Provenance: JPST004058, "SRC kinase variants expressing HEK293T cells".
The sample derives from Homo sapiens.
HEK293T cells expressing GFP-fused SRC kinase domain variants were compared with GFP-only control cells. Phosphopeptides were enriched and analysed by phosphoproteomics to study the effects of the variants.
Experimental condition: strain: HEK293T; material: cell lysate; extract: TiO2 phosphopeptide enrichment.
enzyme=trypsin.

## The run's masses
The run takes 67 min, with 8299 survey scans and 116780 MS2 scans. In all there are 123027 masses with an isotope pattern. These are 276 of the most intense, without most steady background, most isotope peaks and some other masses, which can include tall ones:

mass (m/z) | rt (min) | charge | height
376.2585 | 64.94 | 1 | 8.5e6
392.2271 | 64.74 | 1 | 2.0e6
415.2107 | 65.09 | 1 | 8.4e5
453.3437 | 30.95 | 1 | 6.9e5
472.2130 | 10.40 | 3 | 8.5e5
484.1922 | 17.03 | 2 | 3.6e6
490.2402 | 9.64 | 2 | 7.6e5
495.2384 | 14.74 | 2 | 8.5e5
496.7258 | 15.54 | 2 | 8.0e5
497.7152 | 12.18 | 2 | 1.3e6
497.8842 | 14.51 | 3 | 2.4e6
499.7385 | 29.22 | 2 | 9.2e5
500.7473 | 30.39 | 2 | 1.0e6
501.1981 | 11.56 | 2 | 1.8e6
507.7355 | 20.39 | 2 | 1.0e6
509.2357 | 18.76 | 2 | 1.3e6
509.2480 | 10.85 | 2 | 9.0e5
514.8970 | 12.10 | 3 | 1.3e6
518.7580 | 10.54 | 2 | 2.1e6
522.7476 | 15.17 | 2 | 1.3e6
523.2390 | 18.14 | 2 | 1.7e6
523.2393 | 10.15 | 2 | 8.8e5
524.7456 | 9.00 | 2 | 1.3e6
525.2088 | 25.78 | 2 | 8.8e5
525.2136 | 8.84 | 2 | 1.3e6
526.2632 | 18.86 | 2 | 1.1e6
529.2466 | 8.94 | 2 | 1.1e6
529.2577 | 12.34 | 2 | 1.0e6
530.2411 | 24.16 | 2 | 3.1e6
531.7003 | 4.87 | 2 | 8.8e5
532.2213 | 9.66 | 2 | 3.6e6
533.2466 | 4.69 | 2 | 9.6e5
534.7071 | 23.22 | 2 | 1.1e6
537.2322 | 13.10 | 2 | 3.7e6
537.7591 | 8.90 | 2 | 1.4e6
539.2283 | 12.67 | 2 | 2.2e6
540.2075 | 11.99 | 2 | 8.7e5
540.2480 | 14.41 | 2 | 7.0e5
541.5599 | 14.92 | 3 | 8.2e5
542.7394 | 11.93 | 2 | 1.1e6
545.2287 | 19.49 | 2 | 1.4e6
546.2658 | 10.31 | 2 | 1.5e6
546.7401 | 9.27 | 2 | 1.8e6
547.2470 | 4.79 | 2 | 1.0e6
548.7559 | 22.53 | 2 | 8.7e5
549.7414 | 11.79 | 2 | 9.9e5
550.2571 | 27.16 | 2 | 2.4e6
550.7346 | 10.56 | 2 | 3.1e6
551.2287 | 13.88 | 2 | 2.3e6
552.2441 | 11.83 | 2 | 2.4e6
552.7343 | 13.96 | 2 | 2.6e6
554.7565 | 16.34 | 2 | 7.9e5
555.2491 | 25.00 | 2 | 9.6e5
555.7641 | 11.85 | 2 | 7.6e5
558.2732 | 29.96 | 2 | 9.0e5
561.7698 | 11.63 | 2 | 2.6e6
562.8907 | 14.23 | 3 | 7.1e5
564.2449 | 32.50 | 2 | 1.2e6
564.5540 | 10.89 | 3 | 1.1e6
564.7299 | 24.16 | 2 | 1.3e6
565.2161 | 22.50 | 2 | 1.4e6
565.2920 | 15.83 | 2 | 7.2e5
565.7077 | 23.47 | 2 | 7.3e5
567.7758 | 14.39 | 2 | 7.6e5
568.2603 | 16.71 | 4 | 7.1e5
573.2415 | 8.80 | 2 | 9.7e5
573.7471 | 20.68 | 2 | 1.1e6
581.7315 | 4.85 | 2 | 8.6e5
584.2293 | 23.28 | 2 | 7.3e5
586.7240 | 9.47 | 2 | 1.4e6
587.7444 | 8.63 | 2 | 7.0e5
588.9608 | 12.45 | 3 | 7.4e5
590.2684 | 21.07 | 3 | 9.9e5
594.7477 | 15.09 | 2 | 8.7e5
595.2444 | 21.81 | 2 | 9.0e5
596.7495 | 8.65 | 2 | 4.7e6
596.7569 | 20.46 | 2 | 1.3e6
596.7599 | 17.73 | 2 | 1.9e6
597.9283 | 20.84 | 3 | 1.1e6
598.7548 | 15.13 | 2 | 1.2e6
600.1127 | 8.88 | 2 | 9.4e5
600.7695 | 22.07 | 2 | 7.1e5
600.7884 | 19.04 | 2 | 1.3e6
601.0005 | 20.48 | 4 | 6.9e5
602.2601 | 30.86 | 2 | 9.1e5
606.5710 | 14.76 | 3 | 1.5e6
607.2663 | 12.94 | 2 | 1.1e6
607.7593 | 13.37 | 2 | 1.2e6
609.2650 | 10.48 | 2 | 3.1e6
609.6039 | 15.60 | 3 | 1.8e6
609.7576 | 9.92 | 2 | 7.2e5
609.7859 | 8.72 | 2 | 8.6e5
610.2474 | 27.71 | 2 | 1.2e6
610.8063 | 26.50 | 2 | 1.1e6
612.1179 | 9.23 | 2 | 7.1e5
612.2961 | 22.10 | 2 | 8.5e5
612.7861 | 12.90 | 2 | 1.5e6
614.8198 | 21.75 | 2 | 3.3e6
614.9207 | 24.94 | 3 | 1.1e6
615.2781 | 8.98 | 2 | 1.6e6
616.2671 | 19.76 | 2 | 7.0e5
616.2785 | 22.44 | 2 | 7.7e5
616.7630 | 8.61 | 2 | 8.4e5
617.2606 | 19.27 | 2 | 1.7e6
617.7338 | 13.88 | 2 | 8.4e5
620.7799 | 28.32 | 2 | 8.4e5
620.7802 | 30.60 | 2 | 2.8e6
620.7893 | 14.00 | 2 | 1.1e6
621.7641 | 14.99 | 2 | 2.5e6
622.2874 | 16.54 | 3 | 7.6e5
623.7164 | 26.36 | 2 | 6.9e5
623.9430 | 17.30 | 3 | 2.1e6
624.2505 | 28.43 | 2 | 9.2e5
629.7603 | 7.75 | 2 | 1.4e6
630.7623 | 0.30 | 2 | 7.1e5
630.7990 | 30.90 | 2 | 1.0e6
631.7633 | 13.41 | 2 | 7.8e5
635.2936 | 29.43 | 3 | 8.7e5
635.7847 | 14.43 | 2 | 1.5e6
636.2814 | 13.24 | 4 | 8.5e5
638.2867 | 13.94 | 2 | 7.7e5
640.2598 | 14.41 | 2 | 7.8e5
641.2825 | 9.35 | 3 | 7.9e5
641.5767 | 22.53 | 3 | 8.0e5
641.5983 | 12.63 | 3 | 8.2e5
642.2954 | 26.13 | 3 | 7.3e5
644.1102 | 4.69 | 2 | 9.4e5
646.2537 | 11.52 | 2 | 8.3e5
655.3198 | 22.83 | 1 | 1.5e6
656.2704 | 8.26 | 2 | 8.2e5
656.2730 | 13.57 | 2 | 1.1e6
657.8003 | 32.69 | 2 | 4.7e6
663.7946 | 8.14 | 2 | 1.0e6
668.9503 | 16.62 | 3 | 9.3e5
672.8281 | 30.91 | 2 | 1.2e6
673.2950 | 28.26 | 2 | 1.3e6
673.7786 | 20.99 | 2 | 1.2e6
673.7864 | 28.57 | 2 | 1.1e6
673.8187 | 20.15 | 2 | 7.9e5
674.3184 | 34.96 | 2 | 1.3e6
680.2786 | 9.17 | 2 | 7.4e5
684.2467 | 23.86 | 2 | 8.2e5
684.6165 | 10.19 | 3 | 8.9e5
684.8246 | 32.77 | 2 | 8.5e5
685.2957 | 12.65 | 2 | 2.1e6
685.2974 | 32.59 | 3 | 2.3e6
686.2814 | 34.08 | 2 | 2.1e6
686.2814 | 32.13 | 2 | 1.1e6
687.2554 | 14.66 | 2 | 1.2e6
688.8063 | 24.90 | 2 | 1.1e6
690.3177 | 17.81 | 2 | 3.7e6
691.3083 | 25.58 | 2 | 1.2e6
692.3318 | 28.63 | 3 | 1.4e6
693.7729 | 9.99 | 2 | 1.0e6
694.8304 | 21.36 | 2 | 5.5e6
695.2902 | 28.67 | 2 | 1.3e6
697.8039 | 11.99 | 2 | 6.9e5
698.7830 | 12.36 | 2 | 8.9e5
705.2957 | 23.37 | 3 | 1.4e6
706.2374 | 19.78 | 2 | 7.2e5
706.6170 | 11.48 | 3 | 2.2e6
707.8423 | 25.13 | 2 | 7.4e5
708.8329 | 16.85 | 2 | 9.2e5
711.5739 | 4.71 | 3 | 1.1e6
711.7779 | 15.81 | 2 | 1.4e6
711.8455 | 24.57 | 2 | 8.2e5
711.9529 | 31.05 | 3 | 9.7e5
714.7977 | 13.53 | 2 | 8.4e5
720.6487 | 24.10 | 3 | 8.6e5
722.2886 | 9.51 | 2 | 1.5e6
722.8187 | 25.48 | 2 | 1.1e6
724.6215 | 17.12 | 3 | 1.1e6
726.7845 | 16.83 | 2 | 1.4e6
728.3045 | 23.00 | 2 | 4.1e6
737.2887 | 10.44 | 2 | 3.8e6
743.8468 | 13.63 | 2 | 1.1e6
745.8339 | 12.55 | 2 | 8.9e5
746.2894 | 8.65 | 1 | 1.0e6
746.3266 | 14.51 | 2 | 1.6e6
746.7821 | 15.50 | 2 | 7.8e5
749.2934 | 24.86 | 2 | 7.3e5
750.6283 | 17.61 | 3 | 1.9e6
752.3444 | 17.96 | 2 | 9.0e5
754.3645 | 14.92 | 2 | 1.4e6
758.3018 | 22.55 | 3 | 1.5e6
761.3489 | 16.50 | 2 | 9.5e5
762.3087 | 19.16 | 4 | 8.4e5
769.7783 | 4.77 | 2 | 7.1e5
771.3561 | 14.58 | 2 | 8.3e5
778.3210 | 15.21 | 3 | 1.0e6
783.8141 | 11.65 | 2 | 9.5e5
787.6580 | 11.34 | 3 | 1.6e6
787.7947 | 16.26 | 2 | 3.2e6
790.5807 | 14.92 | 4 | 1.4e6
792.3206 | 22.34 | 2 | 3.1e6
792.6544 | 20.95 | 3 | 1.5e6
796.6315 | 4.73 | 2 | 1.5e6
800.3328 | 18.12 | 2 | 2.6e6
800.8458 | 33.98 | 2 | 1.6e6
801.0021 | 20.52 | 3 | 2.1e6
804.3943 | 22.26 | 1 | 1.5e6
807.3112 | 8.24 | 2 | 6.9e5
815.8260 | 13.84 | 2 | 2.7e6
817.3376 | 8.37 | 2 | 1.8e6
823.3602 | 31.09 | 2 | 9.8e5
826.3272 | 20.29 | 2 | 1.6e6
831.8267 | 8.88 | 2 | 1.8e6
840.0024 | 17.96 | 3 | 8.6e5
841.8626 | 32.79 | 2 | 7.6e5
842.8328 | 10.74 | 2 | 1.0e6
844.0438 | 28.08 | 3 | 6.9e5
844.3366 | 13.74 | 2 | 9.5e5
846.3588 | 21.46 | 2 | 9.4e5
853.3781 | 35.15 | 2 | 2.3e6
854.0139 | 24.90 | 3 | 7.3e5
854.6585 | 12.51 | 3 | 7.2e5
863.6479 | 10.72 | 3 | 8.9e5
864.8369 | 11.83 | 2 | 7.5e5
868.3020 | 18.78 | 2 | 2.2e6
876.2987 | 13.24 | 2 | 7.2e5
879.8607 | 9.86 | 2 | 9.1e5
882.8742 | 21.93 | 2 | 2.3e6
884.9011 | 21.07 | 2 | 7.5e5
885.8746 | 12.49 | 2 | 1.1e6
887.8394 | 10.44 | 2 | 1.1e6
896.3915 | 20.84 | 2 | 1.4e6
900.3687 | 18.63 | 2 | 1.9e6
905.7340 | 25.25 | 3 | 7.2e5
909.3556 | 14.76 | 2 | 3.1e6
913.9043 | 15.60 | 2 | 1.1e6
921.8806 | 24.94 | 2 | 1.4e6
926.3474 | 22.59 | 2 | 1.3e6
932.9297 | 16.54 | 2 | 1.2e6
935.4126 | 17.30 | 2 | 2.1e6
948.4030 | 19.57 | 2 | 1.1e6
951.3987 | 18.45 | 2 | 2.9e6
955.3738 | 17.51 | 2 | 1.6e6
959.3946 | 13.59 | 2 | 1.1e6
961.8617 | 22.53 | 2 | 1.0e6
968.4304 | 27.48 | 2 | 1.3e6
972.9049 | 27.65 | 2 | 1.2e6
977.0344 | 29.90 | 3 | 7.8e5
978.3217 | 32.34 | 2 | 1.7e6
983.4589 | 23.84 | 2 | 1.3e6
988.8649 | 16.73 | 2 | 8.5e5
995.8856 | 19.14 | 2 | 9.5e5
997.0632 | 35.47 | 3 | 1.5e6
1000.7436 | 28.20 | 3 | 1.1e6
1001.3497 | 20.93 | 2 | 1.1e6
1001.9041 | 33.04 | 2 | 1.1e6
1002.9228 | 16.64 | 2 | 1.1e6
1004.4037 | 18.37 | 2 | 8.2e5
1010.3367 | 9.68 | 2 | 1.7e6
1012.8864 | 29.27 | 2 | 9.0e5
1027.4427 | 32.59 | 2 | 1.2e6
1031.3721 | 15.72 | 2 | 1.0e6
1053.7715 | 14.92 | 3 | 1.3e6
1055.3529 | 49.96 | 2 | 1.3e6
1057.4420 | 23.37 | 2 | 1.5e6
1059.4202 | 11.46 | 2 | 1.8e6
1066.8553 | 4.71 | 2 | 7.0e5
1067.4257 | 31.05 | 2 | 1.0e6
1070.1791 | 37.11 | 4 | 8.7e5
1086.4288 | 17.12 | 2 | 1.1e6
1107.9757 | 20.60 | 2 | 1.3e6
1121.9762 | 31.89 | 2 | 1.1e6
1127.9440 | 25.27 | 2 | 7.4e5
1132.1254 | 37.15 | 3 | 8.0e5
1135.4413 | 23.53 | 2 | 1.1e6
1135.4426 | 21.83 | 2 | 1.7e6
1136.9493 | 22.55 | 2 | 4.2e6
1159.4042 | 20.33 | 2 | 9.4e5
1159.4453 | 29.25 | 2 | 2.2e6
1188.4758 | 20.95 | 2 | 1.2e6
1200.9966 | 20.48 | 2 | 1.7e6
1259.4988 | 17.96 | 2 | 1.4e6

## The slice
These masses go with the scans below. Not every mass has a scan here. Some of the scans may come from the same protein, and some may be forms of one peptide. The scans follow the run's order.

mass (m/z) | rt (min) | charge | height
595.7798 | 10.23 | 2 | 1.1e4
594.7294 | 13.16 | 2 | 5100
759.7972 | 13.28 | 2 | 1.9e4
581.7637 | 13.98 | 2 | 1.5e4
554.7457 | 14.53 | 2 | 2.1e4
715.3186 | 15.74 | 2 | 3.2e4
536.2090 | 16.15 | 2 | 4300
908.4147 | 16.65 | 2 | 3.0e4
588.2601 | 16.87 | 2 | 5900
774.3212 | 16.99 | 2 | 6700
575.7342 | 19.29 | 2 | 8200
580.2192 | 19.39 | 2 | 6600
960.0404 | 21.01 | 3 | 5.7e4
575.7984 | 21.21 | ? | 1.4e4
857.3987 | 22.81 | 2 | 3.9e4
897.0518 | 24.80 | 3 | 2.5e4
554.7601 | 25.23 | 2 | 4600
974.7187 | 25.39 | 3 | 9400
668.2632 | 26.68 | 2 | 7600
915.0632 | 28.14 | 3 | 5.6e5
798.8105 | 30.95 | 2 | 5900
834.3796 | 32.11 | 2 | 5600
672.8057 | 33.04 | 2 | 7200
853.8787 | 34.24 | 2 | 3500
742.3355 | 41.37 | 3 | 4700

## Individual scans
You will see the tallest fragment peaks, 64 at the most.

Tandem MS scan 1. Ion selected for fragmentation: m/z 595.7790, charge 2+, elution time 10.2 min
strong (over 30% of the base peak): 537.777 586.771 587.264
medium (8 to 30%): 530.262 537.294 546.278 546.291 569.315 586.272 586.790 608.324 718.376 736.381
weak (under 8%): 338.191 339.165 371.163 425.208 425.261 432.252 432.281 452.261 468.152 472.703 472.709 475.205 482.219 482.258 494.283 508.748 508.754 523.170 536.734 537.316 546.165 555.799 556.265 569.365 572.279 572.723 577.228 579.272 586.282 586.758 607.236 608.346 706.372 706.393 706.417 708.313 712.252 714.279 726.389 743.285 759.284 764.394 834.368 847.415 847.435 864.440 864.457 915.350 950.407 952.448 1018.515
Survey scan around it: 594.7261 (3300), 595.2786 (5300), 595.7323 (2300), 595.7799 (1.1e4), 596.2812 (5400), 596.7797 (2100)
Assigned peaks: 432.25: y4, 468.15: b3-NH3, 475.21: y7(2+), 569.32: y5, 586.77: p-H2O(2+), 587.26: p-NH3(2+), 706.37: y6, 759.28: b5
Top hit: QIY[+79.9663]HHVTGR, 98%
Protein: Deoxyribose-phosphate aldolase (DERA, Q9Y315)

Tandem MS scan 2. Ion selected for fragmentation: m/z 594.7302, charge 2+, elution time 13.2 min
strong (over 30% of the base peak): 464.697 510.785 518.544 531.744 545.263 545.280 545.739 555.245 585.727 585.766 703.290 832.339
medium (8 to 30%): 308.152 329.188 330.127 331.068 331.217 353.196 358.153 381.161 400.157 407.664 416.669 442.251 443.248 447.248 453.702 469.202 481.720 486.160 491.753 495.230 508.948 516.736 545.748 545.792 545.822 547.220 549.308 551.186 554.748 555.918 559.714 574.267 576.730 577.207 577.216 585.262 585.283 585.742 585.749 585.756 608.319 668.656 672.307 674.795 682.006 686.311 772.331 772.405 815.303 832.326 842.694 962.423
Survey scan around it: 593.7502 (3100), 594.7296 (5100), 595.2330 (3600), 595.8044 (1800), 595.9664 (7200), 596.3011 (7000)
Assigned peaks: 331.22: y2, 407.66: y5-H2O(2+), 416.67: y5(2+), 442.25: y3-H2O, 464.70: y6-NH3(2+), 486.16: b3, 545.74: p-H3PO4(2+), 585.73: p-H2O(2+), 703.29: y4, 815.30: y5-NH3, 832.34: y5
Top hit: Y[+79.9663]LEY[+79.9663]ERR, 80%; else something unlisted, 20%
Protein: Interferon regulatory factor 2-binding protein 1 (IRF2BP1, Q8IU81), if the peptide is right

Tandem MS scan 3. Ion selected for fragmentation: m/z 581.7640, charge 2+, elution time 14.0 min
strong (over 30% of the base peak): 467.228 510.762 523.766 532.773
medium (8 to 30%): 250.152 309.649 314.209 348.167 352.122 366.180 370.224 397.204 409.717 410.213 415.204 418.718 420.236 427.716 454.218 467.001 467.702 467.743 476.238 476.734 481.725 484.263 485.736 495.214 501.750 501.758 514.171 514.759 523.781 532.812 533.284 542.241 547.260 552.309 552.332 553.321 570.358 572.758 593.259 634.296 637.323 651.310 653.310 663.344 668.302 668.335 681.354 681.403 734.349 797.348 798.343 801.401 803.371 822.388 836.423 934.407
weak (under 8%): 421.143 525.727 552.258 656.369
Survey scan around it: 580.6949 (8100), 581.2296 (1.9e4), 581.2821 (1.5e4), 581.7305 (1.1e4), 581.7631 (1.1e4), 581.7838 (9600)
Assigned peaks: 348.17: b3-H2O, 366.18: b3, 418.72: y8-H3PO4(2+), 467.23: a4, 467.70: y8(2+), 476.24: y9-H3PO4(2+), 495.21: b4, 532.77: p-H3PO4(2+), 572.76: p-H2O(2+), 593.26: y5-H2O, 651.31: b6, 668.30: y6, 734.35: b7-H2O, 797.35: y7, 836.42: y8-H3PO4, 934.41: y8
Top hit: LDHEGVTS[+79.9663]PK, 75%; else LDHEGVT[+79.9663]SPK, 25%
The doubt is over which residue is modified.
Protein: Trinucleotide repeat-containing gene 18 protein (TNRC18, O15417) (or a close relative)

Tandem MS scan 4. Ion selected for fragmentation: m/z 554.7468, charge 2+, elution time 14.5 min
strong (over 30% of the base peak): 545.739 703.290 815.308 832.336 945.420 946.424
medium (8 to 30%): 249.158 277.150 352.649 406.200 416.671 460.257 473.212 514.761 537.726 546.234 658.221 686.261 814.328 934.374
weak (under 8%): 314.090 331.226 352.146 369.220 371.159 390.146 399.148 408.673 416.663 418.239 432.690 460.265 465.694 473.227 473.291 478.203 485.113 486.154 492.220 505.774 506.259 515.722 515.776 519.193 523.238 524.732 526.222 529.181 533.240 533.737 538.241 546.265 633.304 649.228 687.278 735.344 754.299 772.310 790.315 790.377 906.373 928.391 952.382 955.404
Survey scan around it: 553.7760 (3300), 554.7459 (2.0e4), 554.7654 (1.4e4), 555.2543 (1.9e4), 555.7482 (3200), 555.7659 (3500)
Assigned peaks: 249.16: a2, 277.15: b2, 331.23: y2, 352.15: y4(2+), 406.20: b3, 416.67: y5(2+), 460.27: y3, 473.21: y6(2+), 529.18: int. Y[+79.9663]ER, 545.74: p-H2O(2+), 546.23: p-NH3(2+), 649.23: b4, 658.22: int. EY[+79.9663]ER, 686.26: y4-NH3, 703.29: y4, 814.33: y5-H2O, 815.31: y5-NH3, 832.34: y5, 906.37: a6, 928.39: y6-NH3, 934.37: b6, 945.42: y6, 946.42: y6 iso1
Top hit: YLEY[+79.9663]ERR, 99%
Protein: Interferon regulatory factor 2-binding protein 1 (IRF2BP1, Q8IU81)

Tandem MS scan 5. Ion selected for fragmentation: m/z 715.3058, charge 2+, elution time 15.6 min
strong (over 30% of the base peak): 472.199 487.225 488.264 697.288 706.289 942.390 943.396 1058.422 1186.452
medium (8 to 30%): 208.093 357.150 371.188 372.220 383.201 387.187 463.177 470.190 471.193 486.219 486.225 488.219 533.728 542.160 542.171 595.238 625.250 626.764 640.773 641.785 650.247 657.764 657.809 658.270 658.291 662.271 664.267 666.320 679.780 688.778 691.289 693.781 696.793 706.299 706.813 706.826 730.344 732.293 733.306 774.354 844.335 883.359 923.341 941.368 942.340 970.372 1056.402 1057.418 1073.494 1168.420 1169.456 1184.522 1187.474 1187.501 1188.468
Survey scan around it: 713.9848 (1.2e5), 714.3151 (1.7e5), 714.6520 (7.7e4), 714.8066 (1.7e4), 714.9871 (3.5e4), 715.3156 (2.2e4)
Assigned peaks: 357.15: b3, 641.79: b10(2+), 658.29: y10(2+), 666.32: p-H3PO4(2+), 706.30: p-H2O(2+), 1187.50: y9
Top hit: NQNIQKPEYS[+79.9663]E, 80%; else NQNIQKPEY[+79.9663]SE, 10%
The doubt is over which residue is modified.
Protein: Mitochondrial genome maintenance exonuclease 1 (MGME1, Q9BQP7)

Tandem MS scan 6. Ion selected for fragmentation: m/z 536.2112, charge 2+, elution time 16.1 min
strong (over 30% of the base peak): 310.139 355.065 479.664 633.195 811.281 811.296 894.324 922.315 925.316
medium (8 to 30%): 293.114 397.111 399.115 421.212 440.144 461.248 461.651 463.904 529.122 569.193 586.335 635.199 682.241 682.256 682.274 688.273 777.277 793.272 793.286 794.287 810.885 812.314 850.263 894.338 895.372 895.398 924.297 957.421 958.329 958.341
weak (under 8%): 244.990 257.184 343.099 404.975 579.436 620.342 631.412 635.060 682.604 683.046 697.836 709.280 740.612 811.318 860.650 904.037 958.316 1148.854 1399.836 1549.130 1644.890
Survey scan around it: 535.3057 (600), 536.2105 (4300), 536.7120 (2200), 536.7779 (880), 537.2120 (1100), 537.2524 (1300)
Assigned peaks: 421.21: y3-H2O, 479.66: y6(2+), 633.20: b4, 682.24: y4, 793.29: y5-H2O, 811.30: y5, 894.32: y6-CH4SO, 925.32: b6, 958.33: y6
Top hit: IM[+15.9949]EY[+79.9663]YEK, 80%; else IM[+15.9949]EYY[+79.9663]EK, 20%
The doubt is over which residue is modified.
Protein: V-type proton ATPase subunit E 1 (ATP6V1E1, P36543) (or a close relative)

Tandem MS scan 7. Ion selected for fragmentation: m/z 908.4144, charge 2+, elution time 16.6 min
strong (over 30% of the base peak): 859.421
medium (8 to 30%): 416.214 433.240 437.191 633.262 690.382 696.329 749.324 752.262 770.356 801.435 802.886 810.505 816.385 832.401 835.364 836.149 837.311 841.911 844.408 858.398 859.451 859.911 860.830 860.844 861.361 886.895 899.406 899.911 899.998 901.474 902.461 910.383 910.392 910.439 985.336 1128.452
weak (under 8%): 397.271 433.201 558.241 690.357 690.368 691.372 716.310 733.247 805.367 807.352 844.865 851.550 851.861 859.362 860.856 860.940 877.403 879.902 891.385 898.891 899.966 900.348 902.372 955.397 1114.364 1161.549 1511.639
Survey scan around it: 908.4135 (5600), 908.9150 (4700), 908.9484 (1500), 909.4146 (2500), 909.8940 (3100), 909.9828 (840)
Assigned peaks: 433.20: y3, 716.31: b6, 899.41: p-H2O(2+), 899.91: p-NH3(2+)
Top hit: C[+57.0215]QQEGLVPEGGVEEER, 50%; else something unlisted, 50%
Protein: F-box only protein 2 (FBXO2, Q9UK22), if the peptide is right

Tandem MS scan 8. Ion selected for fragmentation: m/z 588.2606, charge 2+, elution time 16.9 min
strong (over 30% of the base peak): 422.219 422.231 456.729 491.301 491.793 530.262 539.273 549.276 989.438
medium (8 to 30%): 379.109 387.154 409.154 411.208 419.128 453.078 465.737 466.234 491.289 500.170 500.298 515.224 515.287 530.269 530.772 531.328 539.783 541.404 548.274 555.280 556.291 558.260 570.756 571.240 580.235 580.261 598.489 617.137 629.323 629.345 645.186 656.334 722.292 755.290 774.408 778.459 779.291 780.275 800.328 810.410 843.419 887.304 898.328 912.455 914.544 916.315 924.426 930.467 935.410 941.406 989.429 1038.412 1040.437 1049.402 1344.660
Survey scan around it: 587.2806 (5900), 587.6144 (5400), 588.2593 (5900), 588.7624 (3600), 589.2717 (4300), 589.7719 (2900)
Assigned peaks: 422.22: y7-H3PO4(2+), 465.74: y8-H3PO4(2+), 531.33: y4, 539.27: p-H3PO4(2+), 629.32: y5-NH3, 645.19: b5, 774.41: y6, 916.32: b7, 930.47: y8-H3PO4, 941.41: y7
Top hit: FSS[+79.9663]QDDRLK, 99%
Protein: Arginine/serine-rich protein PNISR (PNISR, Q8TF01)

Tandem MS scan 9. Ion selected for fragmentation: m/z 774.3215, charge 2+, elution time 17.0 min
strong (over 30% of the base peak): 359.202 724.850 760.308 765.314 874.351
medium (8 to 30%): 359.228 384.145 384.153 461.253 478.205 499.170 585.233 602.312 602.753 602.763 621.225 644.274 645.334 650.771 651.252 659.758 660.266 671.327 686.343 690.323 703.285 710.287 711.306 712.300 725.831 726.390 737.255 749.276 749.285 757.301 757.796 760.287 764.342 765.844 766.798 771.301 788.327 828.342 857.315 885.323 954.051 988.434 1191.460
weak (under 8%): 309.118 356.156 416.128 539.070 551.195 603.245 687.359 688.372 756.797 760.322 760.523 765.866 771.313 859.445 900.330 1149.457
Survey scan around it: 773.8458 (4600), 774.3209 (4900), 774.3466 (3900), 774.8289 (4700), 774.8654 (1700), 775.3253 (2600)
Assigned peaks: 359.20: y3, 384.15: b4-NH3, 602.75: y10(2+), 650.77: y11-H2O(2+), 651.25: y11-NH3(2+), 659.76: y11(2+), 660.27: y11(2+) iso1, 703.29: y5, 710.29: y12(2+), 760.31: y6, 765.31: p-H2O(2+), 771.31: b7-NH3, 788.33: b7, 828.34: b8-NH3, 857.32: y7-NH3, 874.35: y7
Top hit: QTNGC[+57.0215]LNGY[+79.9663]TPSR, 95%
Protein: Uridine-cytidine kinase 2 (UCK2, Q9BZX2)

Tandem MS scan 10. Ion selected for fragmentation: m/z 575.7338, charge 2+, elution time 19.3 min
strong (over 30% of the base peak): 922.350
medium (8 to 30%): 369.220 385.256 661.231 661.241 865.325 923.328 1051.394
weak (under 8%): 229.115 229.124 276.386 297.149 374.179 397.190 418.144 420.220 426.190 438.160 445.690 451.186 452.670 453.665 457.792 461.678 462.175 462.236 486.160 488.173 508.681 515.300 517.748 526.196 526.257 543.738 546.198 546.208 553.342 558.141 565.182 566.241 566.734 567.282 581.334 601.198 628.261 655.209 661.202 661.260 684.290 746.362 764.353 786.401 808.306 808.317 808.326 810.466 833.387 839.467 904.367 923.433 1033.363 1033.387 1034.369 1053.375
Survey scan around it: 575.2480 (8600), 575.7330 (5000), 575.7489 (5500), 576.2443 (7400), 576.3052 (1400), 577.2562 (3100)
Assigned peaks: 229.12: b2, 418.14: y2, 452.67: y7-H2O(2+), 461.68: y7(2+), 526.20: y8(2+), 546.21: y3, 566.73: p-H2O(2+), 661.23: y4, 808.31: y5, 865.33: y6, 922.35: y7, 1033.39: y8-H2O, 1034.37: y8-NH3, 1051.39: y8
Top hit: VEGGFDQY[+79.9663]R, 99%
Protein: ATP-binding cassette sub-family F member 3 (ABCF3, Q9NUQ8)

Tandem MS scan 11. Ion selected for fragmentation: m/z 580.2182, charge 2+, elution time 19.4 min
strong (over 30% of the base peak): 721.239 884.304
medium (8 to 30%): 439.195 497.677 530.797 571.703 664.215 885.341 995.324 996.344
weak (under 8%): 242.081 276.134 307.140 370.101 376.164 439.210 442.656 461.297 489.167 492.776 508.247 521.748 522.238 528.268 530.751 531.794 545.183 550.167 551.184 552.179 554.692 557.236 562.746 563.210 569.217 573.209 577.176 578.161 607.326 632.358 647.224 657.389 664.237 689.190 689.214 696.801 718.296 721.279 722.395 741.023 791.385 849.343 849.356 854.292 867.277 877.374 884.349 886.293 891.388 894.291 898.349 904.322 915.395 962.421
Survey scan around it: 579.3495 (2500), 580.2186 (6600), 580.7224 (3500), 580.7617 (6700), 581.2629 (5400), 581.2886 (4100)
Assigned peaks: 276.13: b2, 307.14: y2, 439.20: b3, 442.66: y6(2+), 550.17: y3, 571.70: p-NH3(2+), 578.16: int. YGNY[+79.9663], 664.22: y4, 721.24: y5, 867.28: y6-NH3, 884.30: y6, 995.32: b7-H2O
Top hit: FQYGNY[+79.9663]C[+57.0215]K, 99%
Protein: 7SK snRNA methylphosphate capping enzyme (MEPCE, Q7L2J0)

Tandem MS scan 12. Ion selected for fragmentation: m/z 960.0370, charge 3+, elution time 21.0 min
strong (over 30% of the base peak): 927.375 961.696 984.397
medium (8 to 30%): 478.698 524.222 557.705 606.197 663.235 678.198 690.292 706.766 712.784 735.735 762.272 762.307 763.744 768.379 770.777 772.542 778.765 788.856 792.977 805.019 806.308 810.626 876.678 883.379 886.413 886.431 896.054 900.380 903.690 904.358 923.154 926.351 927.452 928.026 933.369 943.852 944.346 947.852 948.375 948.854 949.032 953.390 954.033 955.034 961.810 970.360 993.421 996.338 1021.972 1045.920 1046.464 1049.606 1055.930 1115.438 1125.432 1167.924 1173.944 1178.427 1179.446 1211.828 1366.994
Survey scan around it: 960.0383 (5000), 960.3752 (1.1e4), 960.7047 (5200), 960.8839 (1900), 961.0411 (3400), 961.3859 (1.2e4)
Assigned peaks: 524.22: b4, 690.29: b6-H3PO4, 762.27: y12-NH3(2+), 770.78: y12(2+), 886.41: b8-H3PO4, 927.38: p-H3PO4(3+), 943.85: b15(2+), 944.35: b15(2+) iso1, 947.85: y15(2+), 954.03: p-H2O(3+), 984.40: b8, 1045.92: y17(2+)
Top hit: VTRS[+79.9663]PS[+79.9663]PVPQEEHS[+79.9663]DPEMTEEEK, 50%; else VT[+79.9663]RSPS[+79.9663]PVPQEEHS[+79.9663]DPEMTEEEK, 5%; else something unlisted, 45%
The doubt is over which residue is modified.
Protein: Arginine/serine-rich protein PNISR (PNISR, Q8TF01), if the peptide is right

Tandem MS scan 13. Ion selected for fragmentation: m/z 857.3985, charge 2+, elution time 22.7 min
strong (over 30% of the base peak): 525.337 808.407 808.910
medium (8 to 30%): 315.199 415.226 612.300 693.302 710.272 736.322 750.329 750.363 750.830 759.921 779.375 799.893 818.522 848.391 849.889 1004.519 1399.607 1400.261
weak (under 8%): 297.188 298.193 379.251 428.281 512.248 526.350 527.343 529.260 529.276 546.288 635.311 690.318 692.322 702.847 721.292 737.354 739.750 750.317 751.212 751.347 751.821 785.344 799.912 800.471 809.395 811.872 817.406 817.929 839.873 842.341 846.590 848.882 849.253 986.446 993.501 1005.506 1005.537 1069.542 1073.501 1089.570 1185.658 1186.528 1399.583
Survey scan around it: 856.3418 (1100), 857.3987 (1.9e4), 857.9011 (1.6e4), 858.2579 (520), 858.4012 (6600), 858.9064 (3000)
Assigned peaks: 297.19: y3-H2O, 315.20: y3, 428.28: y4, 525.34: y5, 529.26: b5, 612.30: b6-H3PO4, 690.32: int. PKSS[+79.9663]PL, 692.32: y6, 693.30: y12(2+), 710.27: b6, 750.33: y13(2+), 750.83: y13(2+) iso1, 779.38: y7, 808.41: p-H3PO4(2+), 808.91: p-H3PO4(2+) iso1, 848.39: p-H2O(2+), 848.88: p-NH3(2+), 1004.52: y9, 1399.58: b12
Top hit: TLNAET[+79.9663]PKSS[+79.9663]PLPAK, 80%; else TLNAET[+79.9663]PKS[+79.9663]SPLPAK, 15%
The doubt is over which residue is modified.
Protein: 7SK snRNA methylphosphate capping enzyme (MEPCE, Q7L2J0)

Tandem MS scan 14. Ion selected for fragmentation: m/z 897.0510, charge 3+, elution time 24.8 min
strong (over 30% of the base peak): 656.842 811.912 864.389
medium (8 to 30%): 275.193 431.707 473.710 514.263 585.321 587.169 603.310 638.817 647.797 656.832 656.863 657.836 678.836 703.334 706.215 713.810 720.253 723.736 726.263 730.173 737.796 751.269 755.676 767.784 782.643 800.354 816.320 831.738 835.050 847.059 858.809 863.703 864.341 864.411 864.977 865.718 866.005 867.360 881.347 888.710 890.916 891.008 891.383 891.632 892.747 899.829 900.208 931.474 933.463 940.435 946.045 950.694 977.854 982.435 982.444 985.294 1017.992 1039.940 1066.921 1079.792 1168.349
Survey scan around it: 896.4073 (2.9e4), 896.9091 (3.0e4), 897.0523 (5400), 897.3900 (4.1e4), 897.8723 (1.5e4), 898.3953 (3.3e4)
Assigned peaks: 726.26: b5, 767.78: b12(2+), 811.91: y15(2+), 816.32: b13(2+), 864.39: p-H3PO4(3+), 891.38: p-NH3(3+), 933.46: y18-H3PO4(2+), 982.44: y18(2+)
Top hit: TRS[+79.9663]WDSSS[+79.9663]PVDRPEPEAASPTTR, 40%; else T[+79.9663]RSWDSSS[+79.9663]PVDRPEPEAASPTTR, 5%; else something unlisted, 55%
The doubt is over which residue is modified.
Protein: Zinc finger C3HC-type protein 1 (ZC3HC1, Q86WB0), if the peptide is right

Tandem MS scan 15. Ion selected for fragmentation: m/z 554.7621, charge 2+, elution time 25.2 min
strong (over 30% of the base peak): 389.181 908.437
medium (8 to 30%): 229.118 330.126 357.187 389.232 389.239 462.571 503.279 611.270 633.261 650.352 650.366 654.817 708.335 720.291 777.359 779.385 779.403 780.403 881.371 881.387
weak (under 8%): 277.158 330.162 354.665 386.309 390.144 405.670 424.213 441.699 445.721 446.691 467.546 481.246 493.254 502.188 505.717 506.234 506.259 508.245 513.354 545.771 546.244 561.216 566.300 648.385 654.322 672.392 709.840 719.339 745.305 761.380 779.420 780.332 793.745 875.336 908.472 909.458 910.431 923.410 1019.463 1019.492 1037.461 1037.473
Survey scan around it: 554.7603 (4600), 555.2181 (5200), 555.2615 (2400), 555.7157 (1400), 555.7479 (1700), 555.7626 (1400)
Assigned peaks: 330.13: b3, 389.24: y3, 445.72: y7-H2O(2+), 503.28: y4, 546.24: p-NH3(2+), 650.35: y5, 720.29: b6, 761.38: y6-H2O, 779.39: y6, 908.44: y7, 1019.46: y8-H2O, 1037.47: y8
Top hit: AEEEFNIEK, 99%
Protein: V-type proton ATPase subunit E 1 (ATP6V1E1, P36543) (or a close relative)

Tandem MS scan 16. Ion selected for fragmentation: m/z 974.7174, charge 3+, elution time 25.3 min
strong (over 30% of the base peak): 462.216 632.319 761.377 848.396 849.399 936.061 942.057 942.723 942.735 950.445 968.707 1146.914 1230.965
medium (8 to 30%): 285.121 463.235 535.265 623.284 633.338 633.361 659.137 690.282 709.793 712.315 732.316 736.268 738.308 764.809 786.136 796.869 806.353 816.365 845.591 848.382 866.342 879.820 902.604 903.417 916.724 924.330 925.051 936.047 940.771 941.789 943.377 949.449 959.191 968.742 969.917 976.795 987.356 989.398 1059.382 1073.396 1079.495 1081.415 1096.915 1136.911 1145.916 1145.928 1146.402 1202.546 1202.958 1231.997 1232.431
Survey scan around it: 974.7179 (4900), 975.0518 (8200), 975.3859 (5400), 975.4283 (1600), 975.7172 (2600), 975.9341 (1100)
Assigned peaks: 462.22: b5, 535.27: y4, 632.32: y5, 732.32: b9-H2O, 738.31: b15(2+), 848.40: y7, 942.06: p-H3PO4(3+), 949.45: y8, 968.71: p-H2O(3+), 987.36: b19(2+), 1081.42: b21(2+), 1096.92: b22-H3PO4(2+), 1136.91: b22-H2O(2+), 1145.92: b22(2+), 1230.97: y22(2+)
Top hit: SSSSLGSGSSRDS[+79.9663]ISSDS[+79.9663]ETSEPLSC[+57.0215]R, 10%; else SSSSLGS[+79.9663]GSSRDSISSDS[+79.9663]ETSEPLSC[+57.0215]R, 10%; else SSSSLGSGSSRDSIS[+79.9663]SDS[+79.9663]ETSEPLSC[+57.0215]R, 5%; else SSSSLGSGSSRDS[+79.9663]ISS[+79.9663]DSETSEPLSC[+57.0215]R, 5%; else something unlisted, 70%
The doubt is over which residue is modified.
Protein: Lysine-specific demethylase 4A (KDM4A, O75164), if the peptide is right

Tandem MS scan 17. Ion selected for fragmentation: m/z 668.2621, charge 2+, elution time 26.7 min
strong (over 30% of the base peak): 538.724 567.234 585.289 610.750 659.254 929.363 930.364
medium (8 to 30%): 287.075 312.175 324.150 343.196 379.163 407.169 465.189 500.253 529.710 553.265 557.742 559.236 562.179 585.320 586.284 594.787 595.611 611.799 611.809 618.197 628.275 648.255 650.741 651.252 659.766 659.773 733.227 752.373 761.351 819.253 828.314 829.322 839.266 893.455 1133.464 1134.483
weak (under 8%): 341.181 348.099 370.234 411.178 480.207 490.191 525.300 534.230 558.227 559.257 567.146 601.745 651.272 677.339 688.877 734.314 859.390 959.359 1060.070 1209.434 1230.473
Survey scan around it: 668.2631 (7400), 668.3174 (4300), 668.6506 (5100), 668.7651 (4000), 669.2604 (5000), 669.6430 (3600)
Assigned peaks: 312.18: y2, 411.18: int. SWH, 465.19: y6(2+), 490.19: b5-H2O, 529.71: y7-H2O(2+), 538.72: y7(2+), 558.23: y8-H2O(2+), 567.23: y8(2+), 585.29: y4, 601.75: y9-H2O(2+), 610.75: y9(2+), 618.20: int. TY[+79.9663]SW, 659.25: p-H2O(2+), 733.23: b6-H2O, 828.31: y5, 929.36: y6, 1133.46: y8
Top hit: DSGFTY[+79.9663]SWHR, 99%
Protein: SNF-related serine/threonine-protein kinase (SNRK, Q9NRH2)

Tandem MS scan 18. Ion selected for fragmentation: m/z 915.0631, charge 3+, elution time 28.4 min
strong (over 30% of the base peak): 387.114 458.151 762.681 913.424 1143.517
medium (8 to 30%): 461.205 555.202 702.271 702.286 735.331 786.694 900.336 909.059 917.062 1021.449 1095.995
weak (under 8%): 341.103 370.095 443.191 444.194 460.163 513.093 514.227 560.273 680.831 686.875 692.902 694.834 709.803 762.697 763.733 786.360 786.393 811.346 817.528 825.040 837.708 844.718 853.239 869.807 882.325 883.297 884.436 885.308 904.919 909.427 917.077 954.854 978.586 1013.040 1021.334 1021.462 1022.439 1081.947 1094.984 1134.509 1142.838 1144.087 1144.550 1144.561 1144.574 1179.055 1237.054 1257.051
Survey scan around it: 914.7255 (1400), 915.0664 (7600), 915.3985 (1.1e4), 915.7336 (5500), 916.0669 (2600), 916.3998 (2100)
Assigned peaks: -
Top hit: no peptide assigned

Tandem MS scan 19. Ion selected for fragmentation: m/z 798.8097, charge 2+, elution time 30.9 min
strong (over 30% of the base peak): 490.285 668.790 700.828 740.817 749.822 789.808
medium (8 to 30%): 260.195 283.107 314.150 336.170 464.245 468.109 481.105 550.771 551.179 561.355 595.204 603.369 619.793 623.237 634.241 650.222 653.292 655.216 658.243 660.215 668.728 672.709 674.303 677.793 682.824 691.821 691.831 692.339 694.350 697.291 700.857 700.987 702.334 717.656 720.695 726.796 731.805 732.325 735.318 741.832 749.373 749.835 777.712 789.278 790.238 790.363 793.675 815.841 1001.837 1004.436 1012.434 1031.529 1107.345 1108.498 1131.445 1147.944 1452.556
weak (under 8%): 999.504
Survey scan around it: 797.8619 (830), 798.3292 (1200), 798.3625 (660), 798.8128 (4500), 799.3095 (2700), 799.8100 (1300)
Assigned peaks: 260.20: y2, 468.11: b5-H3PO4, 490.29: y4, 550.77: y10-H3PO4(2+), 603.37: y5, 677.79: y12-H3PO4(2+), 749.82: p-H3PO4(2+), 789.81: p-H2O(2+), 1031.53: y9, 1107.35: b10, 1452.56: y12
Top hit: SGSS[+79.9663]S[+79.9663]PDSEITELK, 55%; else SGS[+79.9663]SS[+79.9663]PDSEITELK, 30%; else something unlisted, 15%
The doubt is over which residue is modified.
Protein: CTP synthase 1 (CTPS1, P17812)

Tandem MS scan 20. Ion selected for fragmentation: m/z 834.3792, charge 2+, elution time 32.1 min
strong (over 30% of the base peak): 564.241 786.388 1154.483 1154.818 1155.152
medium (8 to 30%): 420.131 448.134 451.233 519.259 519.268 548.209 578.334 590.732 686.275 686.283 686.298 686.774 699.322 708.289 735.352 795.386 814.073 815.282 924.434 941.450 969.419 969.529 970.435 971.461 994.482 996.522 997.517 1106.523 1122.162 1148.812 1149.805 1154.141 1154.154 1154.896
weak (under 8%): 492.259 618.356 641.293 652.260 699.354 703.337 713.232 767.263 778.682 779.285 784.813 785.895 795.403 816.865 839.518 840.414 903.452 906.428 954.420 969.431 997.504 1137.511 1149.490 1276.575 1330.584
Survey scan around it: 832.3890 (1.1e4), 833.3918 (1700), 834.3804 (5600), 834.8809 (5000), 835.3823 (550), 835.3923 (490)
Assigned peaks: 564.24: b4, 699.32: y5, 941.45: y7, 969.43: b7, 1137.51: b9
Top hit: YREDYIEPALY[+79.9663]R, 90%
Protein: Lysine-specific demethylase 4A (KDM4A, O75164)

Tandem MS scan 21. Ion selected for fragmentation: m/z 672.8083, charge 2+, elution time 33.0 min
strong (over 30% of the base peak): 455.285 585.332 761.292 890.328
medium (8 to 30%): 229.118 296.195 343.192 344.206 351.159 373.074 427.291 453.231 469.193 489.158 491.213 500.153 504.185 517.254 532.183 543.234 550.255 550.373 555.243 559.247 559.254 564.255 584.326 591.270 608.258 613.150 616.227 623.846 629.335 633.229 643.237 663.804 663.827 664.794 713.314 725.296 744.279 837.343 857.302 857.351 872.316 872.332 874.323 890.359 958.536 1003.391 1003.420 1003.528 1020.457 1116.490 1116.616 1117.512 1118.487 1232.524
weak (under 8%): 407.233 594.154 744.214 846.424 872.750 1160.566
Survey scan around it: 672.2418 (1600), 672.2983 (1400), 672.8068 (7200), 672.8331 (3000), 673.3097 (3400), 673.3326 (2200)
Assigned peaks: 229.12: b2, 427.29: a4, 455.29: b4, 504.19: y3, 584.33: b5, 633.23: y4, 663.80: p-H2O(2+), 761.29: y5, 872.32: y6-H2O, 890.33: y6, 1003.42: y7, 1116.49: y8
Top hit: LDLLEQEY[+79.9663]NK, 99%
Protein: Centrosomal protein of 57 kDa (CEP57, Q86XR8)

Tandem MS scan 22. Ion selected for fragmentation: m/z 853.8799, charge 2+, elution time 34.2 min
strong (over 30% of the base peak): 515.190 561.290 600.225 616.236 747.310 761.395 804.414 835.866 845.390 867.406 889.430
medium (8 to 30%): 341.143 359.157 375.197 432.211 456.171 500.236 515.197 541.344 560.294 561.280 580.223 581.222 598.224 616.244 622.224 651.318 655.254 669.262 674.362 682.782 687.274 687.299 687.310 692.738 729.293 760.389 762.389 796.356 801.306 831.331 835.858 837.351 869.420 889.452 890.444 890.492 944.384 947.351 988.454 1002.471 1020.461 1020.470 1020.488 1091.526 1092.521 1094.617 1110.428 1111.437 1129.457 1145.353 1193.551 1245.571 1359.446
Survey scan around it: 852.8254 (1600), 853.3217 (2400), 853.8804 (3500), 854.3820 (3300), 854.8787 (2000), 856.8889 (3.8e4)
Assigned peaks: 375.20: y3, 515.19: b4, 598.22: b5-H2O, 616.24: b5, 669.26: b6-H2O, 687.27: b6, 760.39: y7, 889.43: y8, 947.35: b8, 1002.47: y9-H2O, 1020.47: y9, 1091.53: y10, 1129.46: b10-H2O
Top hit: ALY[+79.9663]STAMESIQGEAR, 85%; else something unlisted, 15%
Protein: Phosphatidylinositol 4-phosphate 5-kinase type-1 alpha (PIP5K1A, Q99755) (or a close relative)

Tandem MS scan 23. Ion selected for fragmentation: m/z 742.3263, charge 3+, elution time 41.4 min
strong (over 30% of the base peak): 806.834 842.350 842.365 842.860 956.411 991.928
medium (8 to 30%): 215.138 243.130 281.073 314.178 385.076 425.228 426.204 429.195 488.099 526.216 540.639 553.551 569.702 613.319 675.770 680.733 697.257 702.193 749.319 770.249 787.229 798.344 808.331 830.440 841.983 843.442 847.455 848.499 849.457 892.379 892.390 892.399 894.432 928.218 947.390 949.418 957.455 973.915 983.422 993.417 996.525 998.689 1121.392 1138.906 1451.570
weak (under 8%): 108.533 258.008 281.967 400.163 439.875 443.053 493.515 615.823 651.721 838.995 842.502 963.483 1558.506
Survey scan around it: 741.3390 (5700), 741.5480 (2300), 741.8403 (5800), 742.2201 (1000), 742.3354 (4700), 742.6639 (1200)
Assigned peaks: 215.14: a2, 243.13: b2, 613.32: b6, 749.32: y11(2+), 806.83: y12(2+), 842.35: y13(2+), 847.46: y7, 947.39: y15-H2O(2+), 956.41: y15(2+), 983.42: y16-NH3(2+), 991.93: y16(2+)
Top hit: ELAEVADEY[+79.9663]MFSLEENKK, 90%
Protein: Lysine-specific demethylase 4A (KDM4A, O75164)

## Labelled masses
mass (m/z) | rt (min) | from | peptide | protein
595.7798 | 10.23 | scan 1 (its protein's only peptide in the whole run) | QIY[+79.9663]HHVTGR | DERA (rests on one peptide)
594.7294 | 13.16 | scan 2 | Y[+79.9663]LEY[+79.9663]ERR (uncertain) | IRF2BP1, if the peptide is right
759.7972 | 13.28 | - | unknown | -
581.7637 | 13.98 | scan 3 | LDHEGVTS[+79.9663]PK (site uncertain) | TNRC18 (or a close relative)
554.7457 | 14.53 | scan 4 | YLEY[+79.9663]ERR | IRF2BP1
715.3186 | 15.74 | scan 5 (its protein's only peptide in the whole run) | NQNIQKPEYS[+79.9663]E (site uncertain) | MGME1 (rests on one peptide)
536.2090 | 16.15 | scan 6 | IM[+15.9949]EY[+79.9663]YEK (site uncertain) | ATP6V1E1 (or a close relative)
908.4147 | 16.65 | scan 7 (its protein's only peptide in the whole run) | C[+57.0215]QQEGLVPEGGVEEER (uncertain) | FBXO2, if the peptide is right (rests on one peptide)
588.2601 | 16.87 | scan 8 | FSS[+79.9663]QDDRLK | PNISR
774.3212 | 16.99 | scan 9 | QTNGC[+57.0215]LNGY[+79.9663]TPSR | UCK2
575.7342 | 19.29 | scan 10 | VEGGFDQY[+79.9663]R | ABCF3
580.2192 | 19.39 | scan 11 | FQYGNY[+79.9663]C[+57.0215]K | MEPCE
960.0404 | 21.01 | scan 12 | VTRS[+79.9663]PS[+79.9663]PVPQEEHS[+79.9663]DPEMTEEEK (only a guess) | PNISR, if the peptide is right
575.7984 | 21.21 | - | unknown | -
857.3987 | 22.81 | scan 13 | TLNAET[+79.9663]PKSS[+79.9663]PLPAK (site uncertain) | MEPCE
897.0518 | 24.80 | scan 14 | TRS[+79.9663]WDSSS[+79.9663]PVDRPEPEAASPTTR (only a guess) | ZC3HC1, if the peptide is right
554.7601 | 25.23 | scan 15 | AEEEFNIEK | ATP6V1E1 (or a close relative)
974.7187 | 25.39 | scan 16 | SSSSLGSGSSRDS[+79.9663]ISSDS[+79.9663]ETSEPLSC[+57.0215]R (only a guess) | KDM4A, if the peptide is right
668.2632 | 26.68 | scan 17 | DSGFTY[+79.9663]SWHR | SNRK
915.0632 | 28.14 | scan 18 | unknown | -
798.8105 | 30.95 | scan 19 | SGSS[+79.9663]S[+79.9663]PDSEITELK (site uncertain) | CTPS1
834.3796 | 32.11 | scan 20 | YREDYIEPALY[+79.9663]R | KDM4A
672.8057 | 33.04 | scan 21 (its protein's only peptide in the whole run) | LDLLEQEY[+79.9663]NK | CEP57 (rests on one peptide)
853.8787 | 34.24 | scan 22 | ALY[+79.9663]STAMESIQGEAR | PIP5K1A (or a close relative)
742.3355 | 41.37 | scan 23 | ELAEVADEY[+79.9663]MFSLEENKK | KDM4A

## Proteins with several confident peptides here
- Scans 6 and 15: 2 peptides of V-type proton ATPase subunit E 1 (ATP6V1E1, P36543). These scans cover residues 34-42 and 53-59 of its 226 residues. Each could also come from a close relative.
- Scans 11 and 13: 2 peptides of 7SK snRNA methylphosphate capping enzyme (MEPCE, Q7L2J0). These scans cover residues 208-222 and 413-420 of its 689 residues.
- Scans 20 and 23: 2 peptides of Lysine-specific demethylase 4A (KDM4A, O75164). These scans cover residues 575-592 and 1049-1060 of its 1064 residues. Scan 16 may belong here too.